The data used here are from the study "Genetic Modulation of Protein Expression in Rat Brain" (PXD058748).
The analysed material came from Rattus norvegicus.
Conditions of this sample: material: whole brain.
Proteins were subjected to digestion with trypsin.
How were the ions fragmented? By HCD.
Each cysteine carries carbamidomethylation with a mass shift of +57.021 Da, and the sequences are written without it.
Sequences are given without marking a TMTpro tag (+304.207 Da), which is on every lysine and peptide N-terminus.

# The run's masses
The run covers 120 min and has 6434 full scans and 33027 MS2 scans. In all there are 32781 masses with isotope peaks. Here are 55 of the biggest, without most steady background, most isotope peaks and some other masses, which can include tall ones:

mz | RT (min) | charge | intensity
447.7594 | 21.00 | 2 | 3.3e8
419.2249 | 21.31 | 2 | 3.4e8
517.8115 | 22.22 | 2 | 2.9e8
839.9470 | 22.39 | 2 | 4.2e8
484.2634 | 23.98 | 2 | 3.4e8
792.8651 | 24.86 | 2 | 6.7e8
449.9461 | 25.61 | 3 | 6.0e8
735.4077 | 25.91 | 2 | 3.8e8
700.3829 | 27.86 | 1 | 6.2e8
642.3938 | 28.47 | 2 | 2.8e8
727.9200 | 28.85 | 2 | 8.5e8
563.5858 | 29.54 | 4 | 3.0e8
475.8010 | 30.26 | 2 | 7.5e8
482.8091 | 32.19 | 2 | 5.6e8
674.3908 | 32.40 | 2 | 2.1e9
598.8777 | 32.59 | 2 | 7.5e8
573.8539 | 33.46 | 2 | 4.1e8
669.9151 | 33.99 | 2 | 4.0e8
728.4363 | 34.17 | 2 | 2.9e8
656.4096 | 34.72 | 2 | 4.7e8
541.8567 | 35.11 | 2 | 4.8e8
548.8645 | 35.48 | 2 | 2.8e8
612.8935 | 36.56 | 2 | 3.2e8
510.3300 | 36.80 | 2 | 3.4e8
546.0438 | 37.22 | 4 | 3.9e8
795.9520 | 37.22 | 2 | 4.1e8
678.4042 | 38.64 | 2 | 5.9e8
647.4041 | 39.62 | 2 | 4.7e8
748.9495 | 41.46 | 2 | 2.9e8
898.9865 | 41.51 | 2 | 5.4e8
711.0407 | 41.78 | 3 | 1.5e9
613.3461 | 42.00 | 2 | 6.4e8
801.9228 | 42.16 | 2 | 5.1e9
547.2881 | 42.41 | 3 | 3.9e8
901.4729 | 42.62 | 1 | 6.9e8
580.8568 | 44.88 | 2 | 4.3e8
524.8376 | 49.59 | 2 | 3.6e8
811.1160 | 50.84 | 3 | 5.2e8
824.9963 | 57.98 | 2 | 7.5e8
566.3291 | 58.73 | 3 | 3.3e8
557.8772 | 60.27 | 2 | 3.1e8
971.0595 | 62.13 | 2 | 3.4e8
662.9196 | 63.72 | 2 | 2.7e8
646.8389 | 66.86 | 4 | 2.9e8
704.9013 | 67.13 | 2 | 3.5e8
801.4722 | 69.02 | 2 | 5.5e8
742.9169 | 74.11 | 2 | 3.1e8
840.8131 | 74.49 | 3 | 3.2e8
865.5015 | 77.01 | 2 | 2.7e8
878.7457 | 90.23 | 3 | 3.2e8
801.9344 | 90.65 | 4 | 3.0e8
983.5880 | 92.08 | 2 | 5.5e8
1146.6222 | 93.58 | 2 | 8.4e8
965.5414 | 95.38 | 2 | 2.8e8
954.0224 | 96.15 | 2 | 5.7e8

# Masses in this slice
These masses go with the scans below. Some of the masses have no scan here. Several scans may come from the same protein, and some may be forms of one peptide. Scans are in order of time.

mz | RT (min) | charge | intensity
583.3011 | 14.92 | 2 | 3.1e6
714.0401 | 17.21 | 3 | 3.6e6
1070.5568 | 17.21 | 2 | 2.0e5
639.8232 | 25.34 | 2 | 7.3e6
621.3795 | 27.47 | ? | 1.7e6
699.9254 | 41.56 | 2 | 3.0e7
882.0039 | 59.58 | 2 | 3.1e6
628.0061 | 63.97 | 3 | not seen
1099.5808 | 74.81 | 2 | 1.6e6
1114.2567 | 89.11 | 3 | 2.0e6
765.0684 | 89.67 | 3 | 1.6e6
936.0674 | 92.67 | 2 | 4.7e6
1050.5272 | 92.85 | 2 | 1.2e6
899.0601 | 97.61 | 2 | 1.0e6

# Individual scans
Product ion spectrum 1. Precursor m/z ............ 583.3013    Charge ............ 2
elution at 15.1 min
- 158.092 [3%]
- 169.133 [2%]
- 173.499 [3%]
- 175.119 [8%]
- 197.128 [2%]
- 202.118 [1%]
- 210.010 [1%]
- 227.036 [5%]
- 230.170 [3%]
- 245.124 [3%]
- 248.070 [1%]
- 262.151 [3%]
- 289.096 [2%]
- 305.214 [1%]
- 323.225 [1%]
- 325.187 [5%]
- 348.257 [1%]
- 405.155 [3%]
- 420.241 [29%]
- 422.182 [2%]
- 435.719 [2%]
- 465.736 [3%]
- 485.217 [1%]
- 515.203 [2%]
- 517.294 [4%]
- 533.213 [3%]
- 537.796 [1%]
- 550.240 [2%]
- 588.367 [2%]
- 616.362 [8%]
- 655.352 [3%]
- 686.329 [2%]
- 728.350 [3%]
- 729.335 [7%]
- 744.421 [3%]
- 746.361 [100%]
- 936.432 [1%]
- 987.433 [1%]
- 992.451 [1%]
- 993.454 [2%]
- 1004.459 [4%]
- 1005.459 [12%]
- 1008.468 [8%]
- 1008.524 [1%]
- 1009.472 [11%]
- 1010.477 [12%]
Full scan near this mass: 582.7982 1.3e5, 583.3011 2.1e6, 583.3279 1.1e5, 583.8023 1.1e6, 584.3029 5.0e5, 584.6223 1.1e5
Fragment assignments:
y1+ +R 175.12
y2+ +S 262.15
y3+ +C 422.18
y4+ +Q 550.24
y6+ +PV 746.36
b1+ +D 420.24
b2+ +P 517.29
b3+ +V 616.36
b4+ +Q 744.42
y1-NH3+ 158.09
y2-NH3+ 245.12
y3-NH3+ 405.16
y4-NH3+ 533.21
y6-H2O+ 728.35
y6-NH3+ 729.34
a3+ 588.37
int(PV-CO) 169.13
int(PV) 197.13
int(CS) 248.07
int(QC) 289.10
int(PVQ) 325.19
int(PVQC) 485.22
tag ion 305.21
Likeliest peptide: DPVQCSR
Match confidence: 99%
Protein: Parkinson disease protein 7 homolog (Park7, O88767)

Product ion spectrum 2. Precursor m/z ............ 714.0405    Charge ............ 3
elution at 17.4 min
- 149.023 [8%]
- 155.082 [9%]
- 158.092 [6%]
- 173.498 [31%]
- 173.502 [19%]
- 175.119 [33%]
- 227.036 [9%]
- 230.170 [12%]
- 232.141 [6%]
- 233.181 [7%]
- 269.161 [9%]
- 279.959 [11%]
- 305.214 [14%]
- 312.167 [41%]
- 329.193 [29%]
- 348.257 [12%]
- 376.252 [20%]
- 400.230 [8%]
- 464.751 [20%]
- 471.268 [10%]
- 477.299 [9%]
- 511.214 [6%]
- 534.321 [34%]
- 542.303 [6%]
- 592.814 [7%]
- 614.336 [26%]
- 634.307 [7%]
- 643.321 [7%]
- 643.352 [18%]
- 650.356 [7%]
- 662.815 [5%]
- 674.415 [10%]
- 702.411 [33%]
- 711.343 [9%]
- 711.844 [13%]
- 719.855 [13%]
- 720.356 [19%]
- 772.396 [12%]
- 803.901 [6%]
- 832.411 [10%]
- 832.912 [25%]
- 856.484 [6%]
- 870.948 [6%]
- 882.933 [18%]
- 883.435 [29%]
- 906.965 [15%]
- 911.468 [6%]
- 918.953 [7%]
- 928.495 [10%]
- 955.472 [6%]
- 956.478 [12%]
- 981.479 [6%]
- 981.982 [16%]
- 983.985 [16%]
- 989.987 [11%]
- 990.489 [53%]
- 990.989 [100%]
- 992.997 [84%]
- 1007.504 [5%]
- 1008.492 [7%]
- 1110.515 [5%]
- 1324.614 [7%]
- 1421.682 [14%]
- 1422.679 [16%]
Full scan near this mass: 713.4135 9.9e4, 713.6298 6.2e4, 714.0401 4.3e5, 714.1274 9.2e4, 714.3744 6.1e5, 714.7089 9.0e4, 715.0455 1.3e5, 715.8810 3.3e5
Fragment assignments:
y1+ +R 175.12
y2+ +G 232.14
y3+ +P 329.19
y4+ +A 400.23
y5+ +A 471.27
y6+ +A 542.30
y7+ +T 643.35
y8+ +E 772.40
y9+ +R 928.50
y9++ 464.75
y15++ 719.86
y17++ +PA 803.90
y18++ +G 832.41
y19++ +T 882.93
b1+ +A 376.25
b2+ +T 477.30
b3+ +G 534.32
b5+ +PA 702.41
b7+ +PG 856.48
b16++ 870.95
y1-NH3+ 158.09
y3-NH3+ 312.17
y9-NH3+ 911.47
y13-NH3++ 634.31
y14-NH3+ 1324.61
y14-NH3++ 662.82
y15-NH3+ 1421.68
y15-NH3++ 711.34
a1+ 348.26
a5+ 674.42
int(PGPSGD) 511.21
tag ion 305.21
y15-NH3++ 13C 711.84
y15++ 13C 720.36
y19++ 13C 883.44
y15-NH3+ 13C 1422.68
Likeliest peptide: ATGPAPGPSGDRETAAAPGR
Match confidence: 99%
Protein: Microtubule-associated protein 6 (Map6, Q63560)

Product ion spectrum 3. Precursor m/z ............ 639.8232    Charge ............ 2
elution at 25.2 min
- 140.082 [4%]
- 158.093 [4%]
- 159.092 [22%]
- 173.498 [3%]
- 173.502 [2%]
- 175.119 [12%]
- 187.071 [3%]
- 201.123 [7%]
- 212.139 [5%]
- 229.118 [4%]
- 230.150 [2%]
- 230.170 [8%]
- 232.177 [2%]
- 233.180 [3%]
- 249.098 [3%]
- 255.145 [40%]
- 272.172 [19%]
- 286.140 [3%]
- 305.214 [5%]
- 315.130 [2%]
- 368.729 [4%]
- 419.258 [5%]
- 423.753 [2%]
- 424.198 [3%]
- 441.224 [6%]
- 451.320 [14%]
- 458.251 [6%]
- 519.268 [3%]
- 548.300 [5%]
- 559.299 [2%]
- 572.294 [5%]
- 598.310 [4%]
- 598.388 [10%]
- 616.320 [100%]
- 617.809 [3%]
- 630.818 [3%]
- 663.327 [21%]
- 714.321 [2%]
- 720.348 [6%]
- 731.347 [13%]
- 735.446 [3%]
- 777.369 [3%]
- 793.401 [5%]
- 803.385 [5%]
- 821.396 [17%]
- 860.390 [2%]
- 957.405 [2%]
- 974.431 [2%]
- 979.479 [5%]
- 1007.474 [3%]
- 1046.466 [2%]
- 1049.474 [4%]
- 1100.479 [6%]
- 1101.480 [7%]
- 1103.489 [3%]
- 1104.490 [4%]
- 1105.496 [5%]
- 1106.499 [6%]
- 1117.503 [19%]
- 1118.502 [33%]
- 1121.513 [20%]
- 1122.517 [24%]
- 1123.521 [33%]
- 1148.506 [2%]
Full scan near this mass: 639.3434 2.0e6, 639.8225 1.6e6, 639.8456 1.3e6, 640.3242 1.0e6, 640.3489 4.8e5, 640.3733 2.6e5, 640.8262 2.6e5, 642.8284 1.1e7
Fragment assignments:
y1+ +R 175.12
y2+ +P 272.17
y3+ +W 458.25
y4+ +T 559.30
y5+ +G 616.32
y6+ +D 731.35
y7+ +E 860.39
b1+ +N 419.26
b2+ +E 548.30
b3+ +D 663.33
b4+ +G 720.35
b5+ +T 821.40
b6+ +W 1007.47
y1-NH3+ 158.09
y2-NH3+ 255.15
y3-NH3+ 441.22
y5-H2O+ 598.31
y6-NH3+ 714.32
b5-H2O+ 803.39
a5+ 793.40
a6+ 979.48
prec-H2O++ 630.82
immonium W 159.09
tag ion 305.21
Likeliest peptide: NEDGTWPR
Match confidence: 99%
Protein: Ubiquitin carboxyl-terminal hydrolase 4 (Usp4, B2GUZ1) (or a close relative)

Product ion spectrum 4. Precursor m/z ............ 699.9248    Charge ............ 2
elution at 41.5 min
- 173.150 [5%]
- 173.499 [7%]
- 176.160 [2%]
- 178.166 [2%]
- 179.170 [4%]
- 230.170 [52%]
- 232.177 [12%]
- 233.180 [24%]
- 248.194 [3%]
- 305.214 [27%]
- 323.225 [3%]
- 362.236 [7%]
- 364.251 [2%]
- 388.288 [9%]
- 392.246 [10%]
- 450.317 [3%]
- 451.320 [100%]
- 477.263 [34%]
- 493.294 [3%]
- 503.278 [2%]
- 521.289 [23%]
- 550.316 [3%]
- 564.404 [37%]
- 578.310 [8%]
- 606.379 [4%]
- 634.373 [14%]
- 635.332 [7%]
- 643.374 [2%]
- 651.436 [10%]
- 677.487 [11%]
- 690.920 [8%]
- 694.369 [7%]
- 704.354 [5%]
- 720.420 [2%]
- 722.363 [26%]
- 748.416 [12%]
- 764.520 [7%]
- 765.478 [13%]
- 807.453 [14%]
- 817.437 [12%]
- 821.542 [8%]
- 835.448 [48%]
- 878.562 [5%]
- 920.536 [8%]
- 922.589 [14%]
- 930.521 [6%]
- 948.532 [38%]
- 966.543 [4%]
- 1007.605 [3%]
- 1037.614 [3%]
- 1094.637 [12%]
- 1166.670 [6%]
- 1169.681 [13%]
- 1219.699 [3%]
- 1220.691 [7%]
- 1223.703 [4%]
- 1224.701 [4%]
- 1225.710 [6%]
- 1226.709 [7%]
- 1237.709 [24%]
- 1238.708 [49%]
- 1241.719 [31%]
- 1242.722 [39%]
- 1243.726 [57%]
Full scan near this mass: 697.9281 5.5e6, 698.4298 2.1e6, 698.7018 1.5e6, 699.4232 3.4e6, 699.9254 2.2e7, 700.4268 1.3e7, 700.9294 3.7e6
Fragment assignments:
y1+ +K 451.32
y2+ +I 564.40
y3+ +L 677.49
y4+ +S 764.52
y5+ +G 821.54
y6+ +T 922.59
y7+ +D 1037.61
b1+ +G 362.24
b2+ +D 477.26
b3+ +T 578.31
b4+ +G 635.33
b5+ +S 722.36
b6+ +L 835.45
b7+ +I 948.53
b5-H2O+ 704.35
b6-H2O+ 817.44
b7-H2O+ 930.52
a3+ 550.32
a5+ 694.37
a6+ 807.45
a7+ 920.54
prec-H2O++ 690.92
tag ion 305.21
Likeliest peptide: GDTGSLIK
Match confidence: 99%
Protein: Methionine-R-sulfoxide reductase B2, mitochondrial (Msrb2, Q4FZX5)

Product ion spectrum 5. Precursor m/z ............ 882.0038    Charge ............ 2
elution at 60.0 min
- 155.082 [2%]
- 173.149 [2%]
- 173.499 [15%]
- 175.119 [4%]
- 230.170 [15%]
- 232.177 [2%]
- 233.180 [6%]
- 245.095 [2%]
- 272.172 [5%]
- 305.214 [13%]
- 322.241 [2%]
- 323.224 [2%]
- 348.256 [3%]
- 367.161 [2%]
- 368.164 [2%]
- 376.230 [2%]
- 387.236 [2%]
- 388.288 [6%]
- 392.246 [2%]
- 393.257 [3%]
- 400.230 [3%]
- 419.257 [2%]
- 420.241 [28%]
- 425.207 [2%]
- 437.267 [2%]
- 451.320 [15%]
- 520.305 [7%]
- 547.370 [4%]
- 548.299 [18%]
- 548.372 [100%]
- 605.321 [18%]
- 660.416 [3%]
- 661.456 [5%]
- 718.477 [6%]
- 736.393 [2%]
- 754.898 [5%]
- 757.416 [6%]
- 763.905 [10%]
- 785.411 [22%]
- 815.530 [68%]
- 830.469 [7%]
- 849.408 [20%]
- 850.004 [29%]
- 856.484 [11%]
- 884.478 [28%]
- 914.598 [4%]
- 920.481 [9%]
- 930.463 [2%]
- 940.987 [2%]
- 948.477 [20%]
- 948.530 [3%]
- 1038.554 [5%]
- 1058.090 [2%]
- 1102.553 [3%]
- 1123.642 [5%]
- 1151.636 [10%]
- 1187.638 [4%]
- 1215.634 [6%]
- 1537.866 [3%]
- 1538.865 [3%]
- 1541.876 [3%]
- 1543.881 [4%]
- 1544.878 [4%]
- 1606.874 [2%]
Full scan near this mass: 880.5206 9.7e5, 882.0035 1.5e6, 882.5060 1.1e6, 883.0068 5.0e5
Fragment assignments:
y1+ +K 451.32
y2+ +P 548.37
y3+ +L 661.46
y4+ +G 718.48
y5+ +P 815.53
y6+ +V 914.60
b1+ +D 420.24
b2+ +Q 548.30
b3+ +G 605.32
b5+ +PM(+15.99) 849.41
b6+ +V 948.48
b8+ +PG 1102.55
b9+ +L 1215.63
b5-CH4SO+ 785.41
b6-CH4SO+ 884.48
b6-H2O+ 930.46
b8-CH4SO+ 1038.55
b9-CH4SO+ 1151.64
a1+ 392.25
a2+ 520.31
a6+ 920.48
a9+ 1187.64
prec-CH4SO++ 850.00
int(GP) 155.08
int(PM(+15.99)) 245.10
tag ion 305.21
Likeliest peptide: DQGPM(+15.99)VPGLPK
Match confidence: 99%
Protein: Microtubule-associated protein 6 (Map6, Q63560)

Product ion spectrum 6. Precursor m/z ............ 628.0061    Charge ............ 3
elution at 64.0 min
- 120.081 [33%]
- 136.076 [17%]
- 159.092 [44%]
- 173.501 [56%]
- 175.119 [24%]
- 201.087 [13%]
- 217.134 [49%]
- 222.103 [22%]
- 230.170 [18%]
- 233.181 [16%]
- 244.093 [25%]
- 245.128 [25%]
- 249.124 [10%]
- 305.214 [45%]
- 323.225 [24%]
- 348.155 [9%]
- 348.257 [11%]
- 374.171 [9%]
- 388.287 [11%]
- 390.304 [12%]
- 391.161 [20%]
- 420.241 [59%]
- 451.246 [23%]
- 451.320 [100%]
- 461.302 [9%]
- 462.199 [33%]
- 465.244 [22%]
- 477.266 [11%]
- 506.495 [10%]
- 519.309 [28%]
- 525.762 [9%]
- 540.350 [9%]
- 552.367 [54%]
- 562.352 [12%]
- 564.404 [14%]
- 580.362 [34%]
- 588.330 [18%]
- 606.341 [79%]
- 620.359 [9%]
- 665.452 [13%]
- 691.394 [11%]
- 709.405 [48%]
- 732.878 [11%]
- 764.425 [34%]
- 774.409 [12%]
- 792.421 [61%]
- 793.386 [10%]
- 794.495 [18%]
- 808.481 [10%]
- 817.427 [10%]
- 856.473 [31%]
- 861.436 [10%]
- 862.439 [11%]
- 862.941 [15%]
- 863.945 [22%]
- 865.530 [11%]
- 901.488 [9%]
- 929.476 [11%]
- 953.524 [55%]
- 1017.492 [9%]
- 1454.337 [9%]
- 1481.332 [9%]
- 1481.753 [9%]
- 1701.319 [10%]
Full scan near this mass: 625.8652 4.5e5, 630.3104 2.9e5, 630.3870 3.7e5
Fragment assignments:
y1+ +K 451.32
y2+ +E 580.36
y3+ +E 709.41
y4+ +F 856.47
y5+ +P 953.52
y5++ 477.27
b1+ +D 420.24
b2+ +V 519.31
b3+ +S 606.34
b4+ +W 792.42
b5+ +H 929.48
b5++ 465.24
y2-H2O+ 562.35
y3-H2O+ 691.39
b3-H2O+ 588.33
b4-H2O+ 774.41
a4+ 764.43
a5+ 901.49
int(PF-CO) 217.13
int(PF) 245.13
int(PFE) 374.17
immonium F 120.08
immonium W 159.09
tag ion 305.21
Likeliest peptide: DVSWHPFEEK
Match confidence: 99%
Protein: DDB1- and CUL4-associated factor 11 (Dcaf11, Q5M9G8)

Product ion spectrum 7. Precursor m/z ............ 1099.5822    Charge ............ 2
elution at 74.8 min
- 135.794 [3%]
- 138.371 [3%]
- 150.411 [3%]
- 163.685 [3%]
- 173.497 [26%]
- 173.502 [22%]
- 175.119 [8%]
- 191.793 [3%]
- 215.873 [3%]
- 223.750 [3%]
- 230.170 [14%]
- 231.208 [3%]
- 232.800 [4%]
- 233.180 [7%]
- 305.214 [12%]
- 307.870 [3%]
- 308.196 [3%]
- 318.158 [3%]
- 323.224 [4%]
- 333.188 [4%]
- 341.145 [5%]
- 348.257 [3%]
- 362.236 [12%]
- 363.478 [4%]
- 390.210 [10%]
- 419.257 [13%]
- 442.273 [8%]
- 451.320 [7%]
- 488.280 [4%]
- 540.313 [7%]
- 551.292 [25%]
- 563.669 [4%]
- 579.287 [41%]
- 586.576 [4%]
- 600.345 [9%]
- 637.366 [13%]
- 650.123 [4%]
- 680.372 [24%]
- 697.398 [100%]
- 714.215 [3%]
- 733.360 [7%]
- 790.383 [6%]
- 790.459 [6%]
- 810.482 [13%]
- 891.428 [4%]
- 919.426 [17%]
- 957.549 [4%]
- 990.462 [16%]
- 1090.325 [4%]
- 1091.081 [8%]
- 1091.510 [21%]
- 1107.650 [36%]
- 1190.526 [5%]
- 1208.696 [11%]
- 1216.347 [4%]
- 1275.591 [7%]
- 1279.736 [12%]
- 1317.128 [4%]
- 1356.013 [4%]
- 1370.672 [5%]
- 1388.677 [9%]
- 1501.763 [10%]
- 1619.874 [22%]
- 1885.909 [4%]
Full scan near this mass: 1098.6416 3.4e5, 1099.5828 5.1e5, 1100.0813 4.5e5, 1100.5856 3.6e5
Fragment assignments:
y1+ +R 175.12
y3+ +GT 333.19
y4+ +G 390.21
y6+ +PL 600.35
y7+ +P 697.40
y8+ +L 810.48
y11+ +PSL 1107.65
y12+ +T 1208.70
y13+ +A 1279.74
y17+ 1619.87
b1+ +G 362.24
b2+ +G 419.26
b3+ +C 579.29
b5+ +PG 733.36
b6+ +G 790.38
b7+ +E 919.43
b8+ +A 990.46
b9+ +T 1091.51
b11+ +PS 1275.59
b12+ +L 1388.68
b13+ +L 1501.76
y7-NH3+ 680.37
b12-H2O+ 1370.67
a3+ 551.29
a7+ 891.43
int(LPP) 308.20
int(PGGE) 341.15
tag ion 305.21
Likeliest peptide: GGCPGGEATPSLLPPLGGTR
Match confidence: 99%
Protein: Transcription factor BTF3 (Btf3, A6I541)

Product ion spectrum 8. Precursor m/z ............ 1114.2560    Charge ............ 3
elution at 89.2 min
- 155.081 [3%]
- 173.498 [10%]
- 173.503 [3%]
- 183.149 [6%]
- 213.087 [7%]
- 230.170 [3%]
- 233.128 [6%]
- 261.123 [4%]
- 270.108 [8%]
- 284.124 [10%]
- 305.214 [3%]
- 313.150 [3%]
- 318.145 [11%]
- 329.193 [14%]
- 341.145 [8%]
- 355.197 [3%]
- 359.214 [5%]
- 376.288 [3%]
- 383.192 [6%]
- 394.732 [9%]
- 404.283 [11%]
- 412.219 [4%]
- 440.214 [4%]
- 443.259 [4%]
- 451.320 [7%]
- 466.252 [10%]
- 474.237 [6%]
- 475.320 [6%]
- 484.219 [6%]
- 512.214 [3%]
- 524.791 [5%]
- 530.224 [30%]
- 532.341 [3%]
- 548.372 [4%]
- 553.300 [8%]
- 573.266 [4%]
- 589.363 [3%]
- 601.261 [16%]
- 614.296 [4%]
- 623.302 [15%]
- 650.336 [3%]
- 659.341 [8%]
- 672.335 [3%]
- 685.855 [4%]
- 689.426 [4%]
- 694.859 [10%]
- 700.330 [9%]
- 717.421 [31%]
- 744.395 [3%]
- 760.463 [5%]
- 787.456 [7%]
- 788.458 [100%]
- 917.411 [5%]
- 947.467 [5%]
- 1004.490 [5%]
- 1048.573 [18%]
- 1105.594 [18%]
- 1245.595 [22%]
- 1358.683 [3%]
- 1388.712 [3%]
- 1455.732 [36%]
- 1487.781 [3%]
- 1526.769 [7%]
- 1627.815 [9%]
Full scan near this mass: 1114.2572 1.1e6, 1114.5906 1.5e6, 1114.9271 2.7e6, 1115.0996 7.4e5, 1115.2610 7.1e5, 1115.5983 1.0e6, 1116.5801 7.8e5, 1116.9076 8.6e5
Fragment assignments:
y3+ +PGR 329.19
y4+ +H 466.25
y9+ 947.47
y9++ 474.24
y10+ +G 1004.49
y13+ +PGS 1245.60
y13++ 623.30
y14+ +I 1358.68
y15+ +P 1455.73
y16+ +A 1526.77
y17+ +T 1627.82
b1+ +V 404.28
b2+ +A 475.32
b3+ +G 532.34
b4+ +G 589.36
b5+ +Q 717.42
b6+ +A 788.46
b8+ +PY 1048.57
b9+ +G 1105.59
b12+ +PDA 1388.71
b13+ +V 1487.78
y13-H2O++ 614.30
a1+ 376.29
a5+ 689.43
a6+ 760.46
int(GP) 155.08
int(PD) 213.09
int(PY-CO) 233.13
int(PY) 261.12
int(GPD) 270.11
int(PDA) 284.12
int(PYG) 318.15
int(GPDA) 341.15
int(IPGS) 355.20
int(PDAV) 383.19
int(PYGPD) 530.22
int(PYGPDA) 601.26
tag ion 305.21
Likeliest peptide: VAGGQAPYGPDAVLLTAPIPGSGPGPTEHPGR
Match confidence: 99%
Protein: Regulator of G-protein signaling 6 (Rgs6, A0A8I6G3X7)

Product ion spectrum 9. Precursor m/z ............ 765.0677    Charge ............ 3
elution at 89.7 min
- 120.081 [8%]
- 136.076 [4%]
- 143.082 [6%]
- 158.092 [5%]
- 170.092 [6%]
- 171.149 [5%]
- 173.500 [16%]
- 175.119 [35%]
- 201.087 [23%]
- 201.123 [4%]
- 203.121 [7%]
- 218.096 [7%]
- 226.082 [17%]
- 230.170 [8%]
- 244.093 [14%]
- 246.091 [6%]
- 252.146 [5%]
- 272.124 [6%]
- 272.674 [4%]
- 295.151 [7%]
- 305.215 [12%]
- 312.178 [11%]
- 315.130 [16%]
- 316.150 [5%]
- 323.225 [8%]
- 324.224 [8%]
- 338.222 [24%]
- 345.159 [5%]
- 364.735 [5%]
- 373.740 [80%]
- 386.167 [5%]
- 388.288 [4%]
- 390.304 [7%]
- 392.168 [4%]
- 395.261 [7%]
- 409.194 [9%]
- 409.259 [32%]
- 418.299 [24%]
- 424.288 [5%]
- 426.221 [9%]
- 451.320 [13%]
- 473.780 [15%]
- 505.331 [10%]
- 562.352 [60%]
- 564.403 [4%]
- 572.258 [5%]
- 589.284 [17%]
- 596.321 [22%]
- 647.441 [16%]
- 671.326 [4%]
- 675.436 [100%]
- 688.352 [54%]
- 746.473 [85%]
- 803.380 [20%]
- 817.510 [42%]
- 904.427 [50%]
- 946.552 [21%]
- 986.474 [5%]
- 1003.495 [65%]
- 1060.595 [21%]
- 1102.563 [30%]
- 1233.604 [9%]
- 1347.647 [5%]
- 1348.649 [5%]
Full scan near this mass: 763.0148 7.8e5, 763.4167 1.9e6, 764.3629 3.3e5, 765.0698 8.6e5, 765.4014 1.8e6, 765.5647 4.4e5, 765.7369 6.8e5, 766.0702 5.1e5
Fragment assignments:
y1+ +R 175.12
y2+ +H 312.18
y3+ +N 426.22
y4+ +Y 589.28
y5+ +V 688.35
y6+ +D 803.38
y7+ +T 904.43
y8+ +V 1003.50
y9+ +V 1102.56
y10+ +M 1233.60
y11+ +N 1347.65
b1+ +L 418.30
b2+ +S 505.33
b3+ +G 562.35
b4+ +I 675.44
b5+ +A 746.47
b6+ +A 817.51
b7+ +E 946.55
b8+ +N 1060.60
y1-NH3+ 158.09
y3-NH3+ 409.19
y4-NH3+ 572.26
y5-NH3+ 671.33
y8-NH3+ 986.47
a1+ 390.30
a4+ 647.44
int(AA) 143.08
int(AE) 201.09
int(VT) 201.12
int(NM-CO) 218.10
int(EN-H2O) 226.08
int(EN) 244.09
int(NM) 246.09
int(AAE) 272.12
int(AEN) 315.13
int(VTD) 316.15
int(NMV) 345.16
int(AAEN) 386.17
immonium Y 136.08
tag ion 305.22
y11+ 13C 1348.65
Likeliest peptide: LSGIAAENMVVTDVYNHR
Match confidence: 99%
Protein: Ubiquitin carboxyl-terminal hydrolase 4 (Usp4, B2GUZ1)

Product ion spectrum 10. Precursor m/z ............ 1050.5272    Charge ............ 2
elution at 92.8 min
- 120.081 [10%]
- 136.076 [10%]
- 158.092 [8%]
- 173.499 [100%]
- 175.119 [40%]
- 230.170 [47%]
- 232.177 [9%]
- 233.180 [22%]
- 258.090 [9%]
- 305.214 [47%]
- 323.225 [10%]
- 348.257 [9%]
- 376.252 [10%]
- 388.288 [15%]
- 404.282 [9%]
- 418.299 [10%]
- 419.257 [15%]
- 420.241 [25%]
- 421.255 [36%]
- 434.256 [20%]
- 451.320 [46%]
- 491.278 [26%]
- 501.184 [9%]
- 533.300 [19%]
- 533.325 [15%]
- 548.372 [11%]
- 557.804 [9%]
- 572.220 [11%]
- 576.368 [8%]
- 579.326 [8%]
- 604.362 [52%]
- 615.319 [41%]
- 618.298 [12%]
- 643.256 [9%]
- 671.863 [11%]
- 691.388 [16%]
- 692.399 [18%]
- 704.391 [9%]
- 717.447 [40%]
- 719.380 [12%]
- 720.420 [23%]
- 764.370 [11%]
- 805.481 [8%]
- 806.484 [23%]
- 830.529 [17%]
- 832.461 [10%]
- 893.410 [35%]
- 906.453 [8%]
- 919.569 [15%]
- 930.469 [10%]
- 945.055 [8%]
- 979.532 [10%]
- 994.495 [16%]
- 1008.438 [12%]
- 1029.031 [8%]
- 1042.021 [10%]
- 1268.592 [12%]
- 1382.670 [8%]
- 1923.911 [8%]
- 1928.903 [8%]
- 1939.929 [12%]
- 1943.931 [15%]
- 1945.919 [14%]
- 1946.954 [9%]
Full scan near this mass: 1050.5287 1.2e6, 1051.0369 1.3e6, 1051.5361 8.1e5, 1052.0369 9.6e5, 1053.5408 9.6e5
Fragment assignments:
y1+ +R 175.12
y7+ 764.37
y8+ +E 893.41
y9+ +D 1008.44
y11+ +FI 1268.59
b1+ +N 419.26
b2+ +N 533.30
b3+ +W 719.38
b4+ +I 832.46
b5+ +F 979.53
y1-NH3+ 158.09
y6-NH3+ 618.30
a3+ 691.39
prec-NH3++ 1042.02
immonium F 120.08
tag ion 305.21
Likeliest peptide: NNWIFIDEEQAFGGR
Match confidence: 99%
Protein: Proline-rich coiled-coil 2B (Prrc2b, D3ZZ51)

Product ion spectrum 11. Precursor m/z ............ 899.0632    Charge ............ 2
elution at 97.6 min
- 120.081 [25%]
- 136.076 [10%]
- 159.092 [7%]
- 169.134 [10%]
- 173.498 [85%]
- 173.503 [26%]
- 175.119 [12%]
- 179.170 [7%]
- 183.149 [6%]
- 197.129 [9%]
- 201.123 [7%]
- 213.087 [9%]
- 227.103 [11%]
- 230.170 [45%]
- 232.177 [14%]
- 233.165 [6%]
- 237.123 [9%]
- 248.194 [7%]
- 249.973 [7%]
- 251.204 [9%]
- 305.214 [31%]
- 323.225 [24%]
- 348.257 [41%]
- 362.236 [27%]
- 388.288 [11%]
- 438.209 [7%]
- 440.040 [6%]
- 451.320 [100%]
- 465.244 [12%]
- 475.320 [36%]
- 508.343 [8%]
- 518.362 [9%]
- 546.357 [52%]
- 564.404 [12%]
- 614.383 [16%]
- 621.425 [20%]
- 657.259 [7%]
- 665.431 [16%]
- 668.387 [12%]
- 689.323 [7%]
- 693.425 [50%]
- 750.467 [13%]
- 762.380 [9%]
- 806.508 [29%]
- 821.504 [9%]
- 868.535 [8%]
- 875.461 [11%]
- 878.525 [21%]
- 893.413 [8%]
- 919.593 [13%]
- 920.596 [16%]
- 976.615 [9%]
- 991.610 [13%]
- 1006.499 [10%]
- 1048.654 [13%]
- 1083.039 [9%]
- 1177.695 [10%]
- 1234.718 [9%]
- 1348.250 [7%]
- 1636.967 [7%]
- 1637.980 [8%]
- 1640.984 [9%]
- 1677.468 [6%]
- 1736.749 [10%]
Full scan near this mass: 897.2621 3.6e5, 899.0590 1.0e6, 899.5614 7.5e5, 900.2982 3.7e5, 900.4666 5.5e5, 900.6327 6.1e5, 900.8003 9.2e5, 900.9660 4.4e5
Fragment assignments:
y1+ +K 451.32
y2+ +I 564.40
y3+ +G 621.43
y4+ +E 750.47
y5+ +A 821.50
y6+ +G 878.53
y7+ +L 991.61
b1+ +G 362.24
b2+ +L 475.32
b3+ +A 546.36
b4+ +F 693.43
b5+ +I 806.51
b6+ +L 919.59
b7+ +G 976.62
a3+ 518.36
a4+ 665.43
immonium F 120.08
tag ion 305.21
Likeliest peptide: GLAFILGAEGIK
Match confidence: 99%
Protein: ARFGEF family member 3 (Arfgef3, A0A8I5ZMK5)

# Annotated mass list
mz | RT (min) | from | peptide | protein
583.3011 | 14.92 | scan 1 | DPVQCSR | Park7
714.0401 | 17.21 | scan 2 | ATGPAPGPSGDRETAAAPGR | Map6
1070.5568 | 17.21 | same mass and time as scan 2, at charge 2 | ATGPAPGPSGDRETAAAPGR | Map6
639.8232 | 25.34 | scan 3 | NEDGTWPR | Usp4 (or a close relative)
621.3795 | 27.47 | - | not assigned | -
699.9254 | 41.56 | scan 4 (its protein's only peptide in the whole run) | GDTGSLIK | Msrb2 (rests on one peptide)
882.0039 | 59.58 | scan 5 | DQGPM(+15.99)VPGLPK | Map6
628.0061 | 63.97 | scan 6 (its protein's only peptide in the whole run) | DVSWHPFEEK | Dcaf11 (rests on one peptide)
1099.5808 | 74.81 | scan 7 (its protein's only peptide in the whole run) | GGCPGGEATPSLLPPLGGTR | Btf3 (rests on one peptide)
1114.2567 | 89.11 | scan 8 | VAGGQAPYGPDAVLLTAPIPGSGPGPTEHPGR | Rgs6
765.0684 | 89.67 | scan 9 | LSGIAAENMVVTDVYNHR | Usp4
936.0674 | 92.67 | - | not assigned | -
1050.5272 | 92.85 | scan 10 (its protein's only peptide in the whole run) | NNWIFIDEEQAFGGR | Prrc2b (rests on one peptide)
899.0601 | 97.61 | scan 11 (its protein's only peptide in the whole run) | GLAFILGAEGIK | Arfgef3 (rests on one peptide)

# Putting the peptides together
- Scans 2 and 5: 2 peptides of Microtubule-associated protein 6 (Map6, Q63560). These scans cover residues 78-97 and 657-667 of its 952 residues.
- Scans 3 and 9: 2 peptides of Ubiquitin carboxyl-terminal hydrolase 4 (Usp4, B2GUZ1). These scans cover residues 219-226 and 525-542 of its 961 residues. 1 of the peptides could also come from a close relative.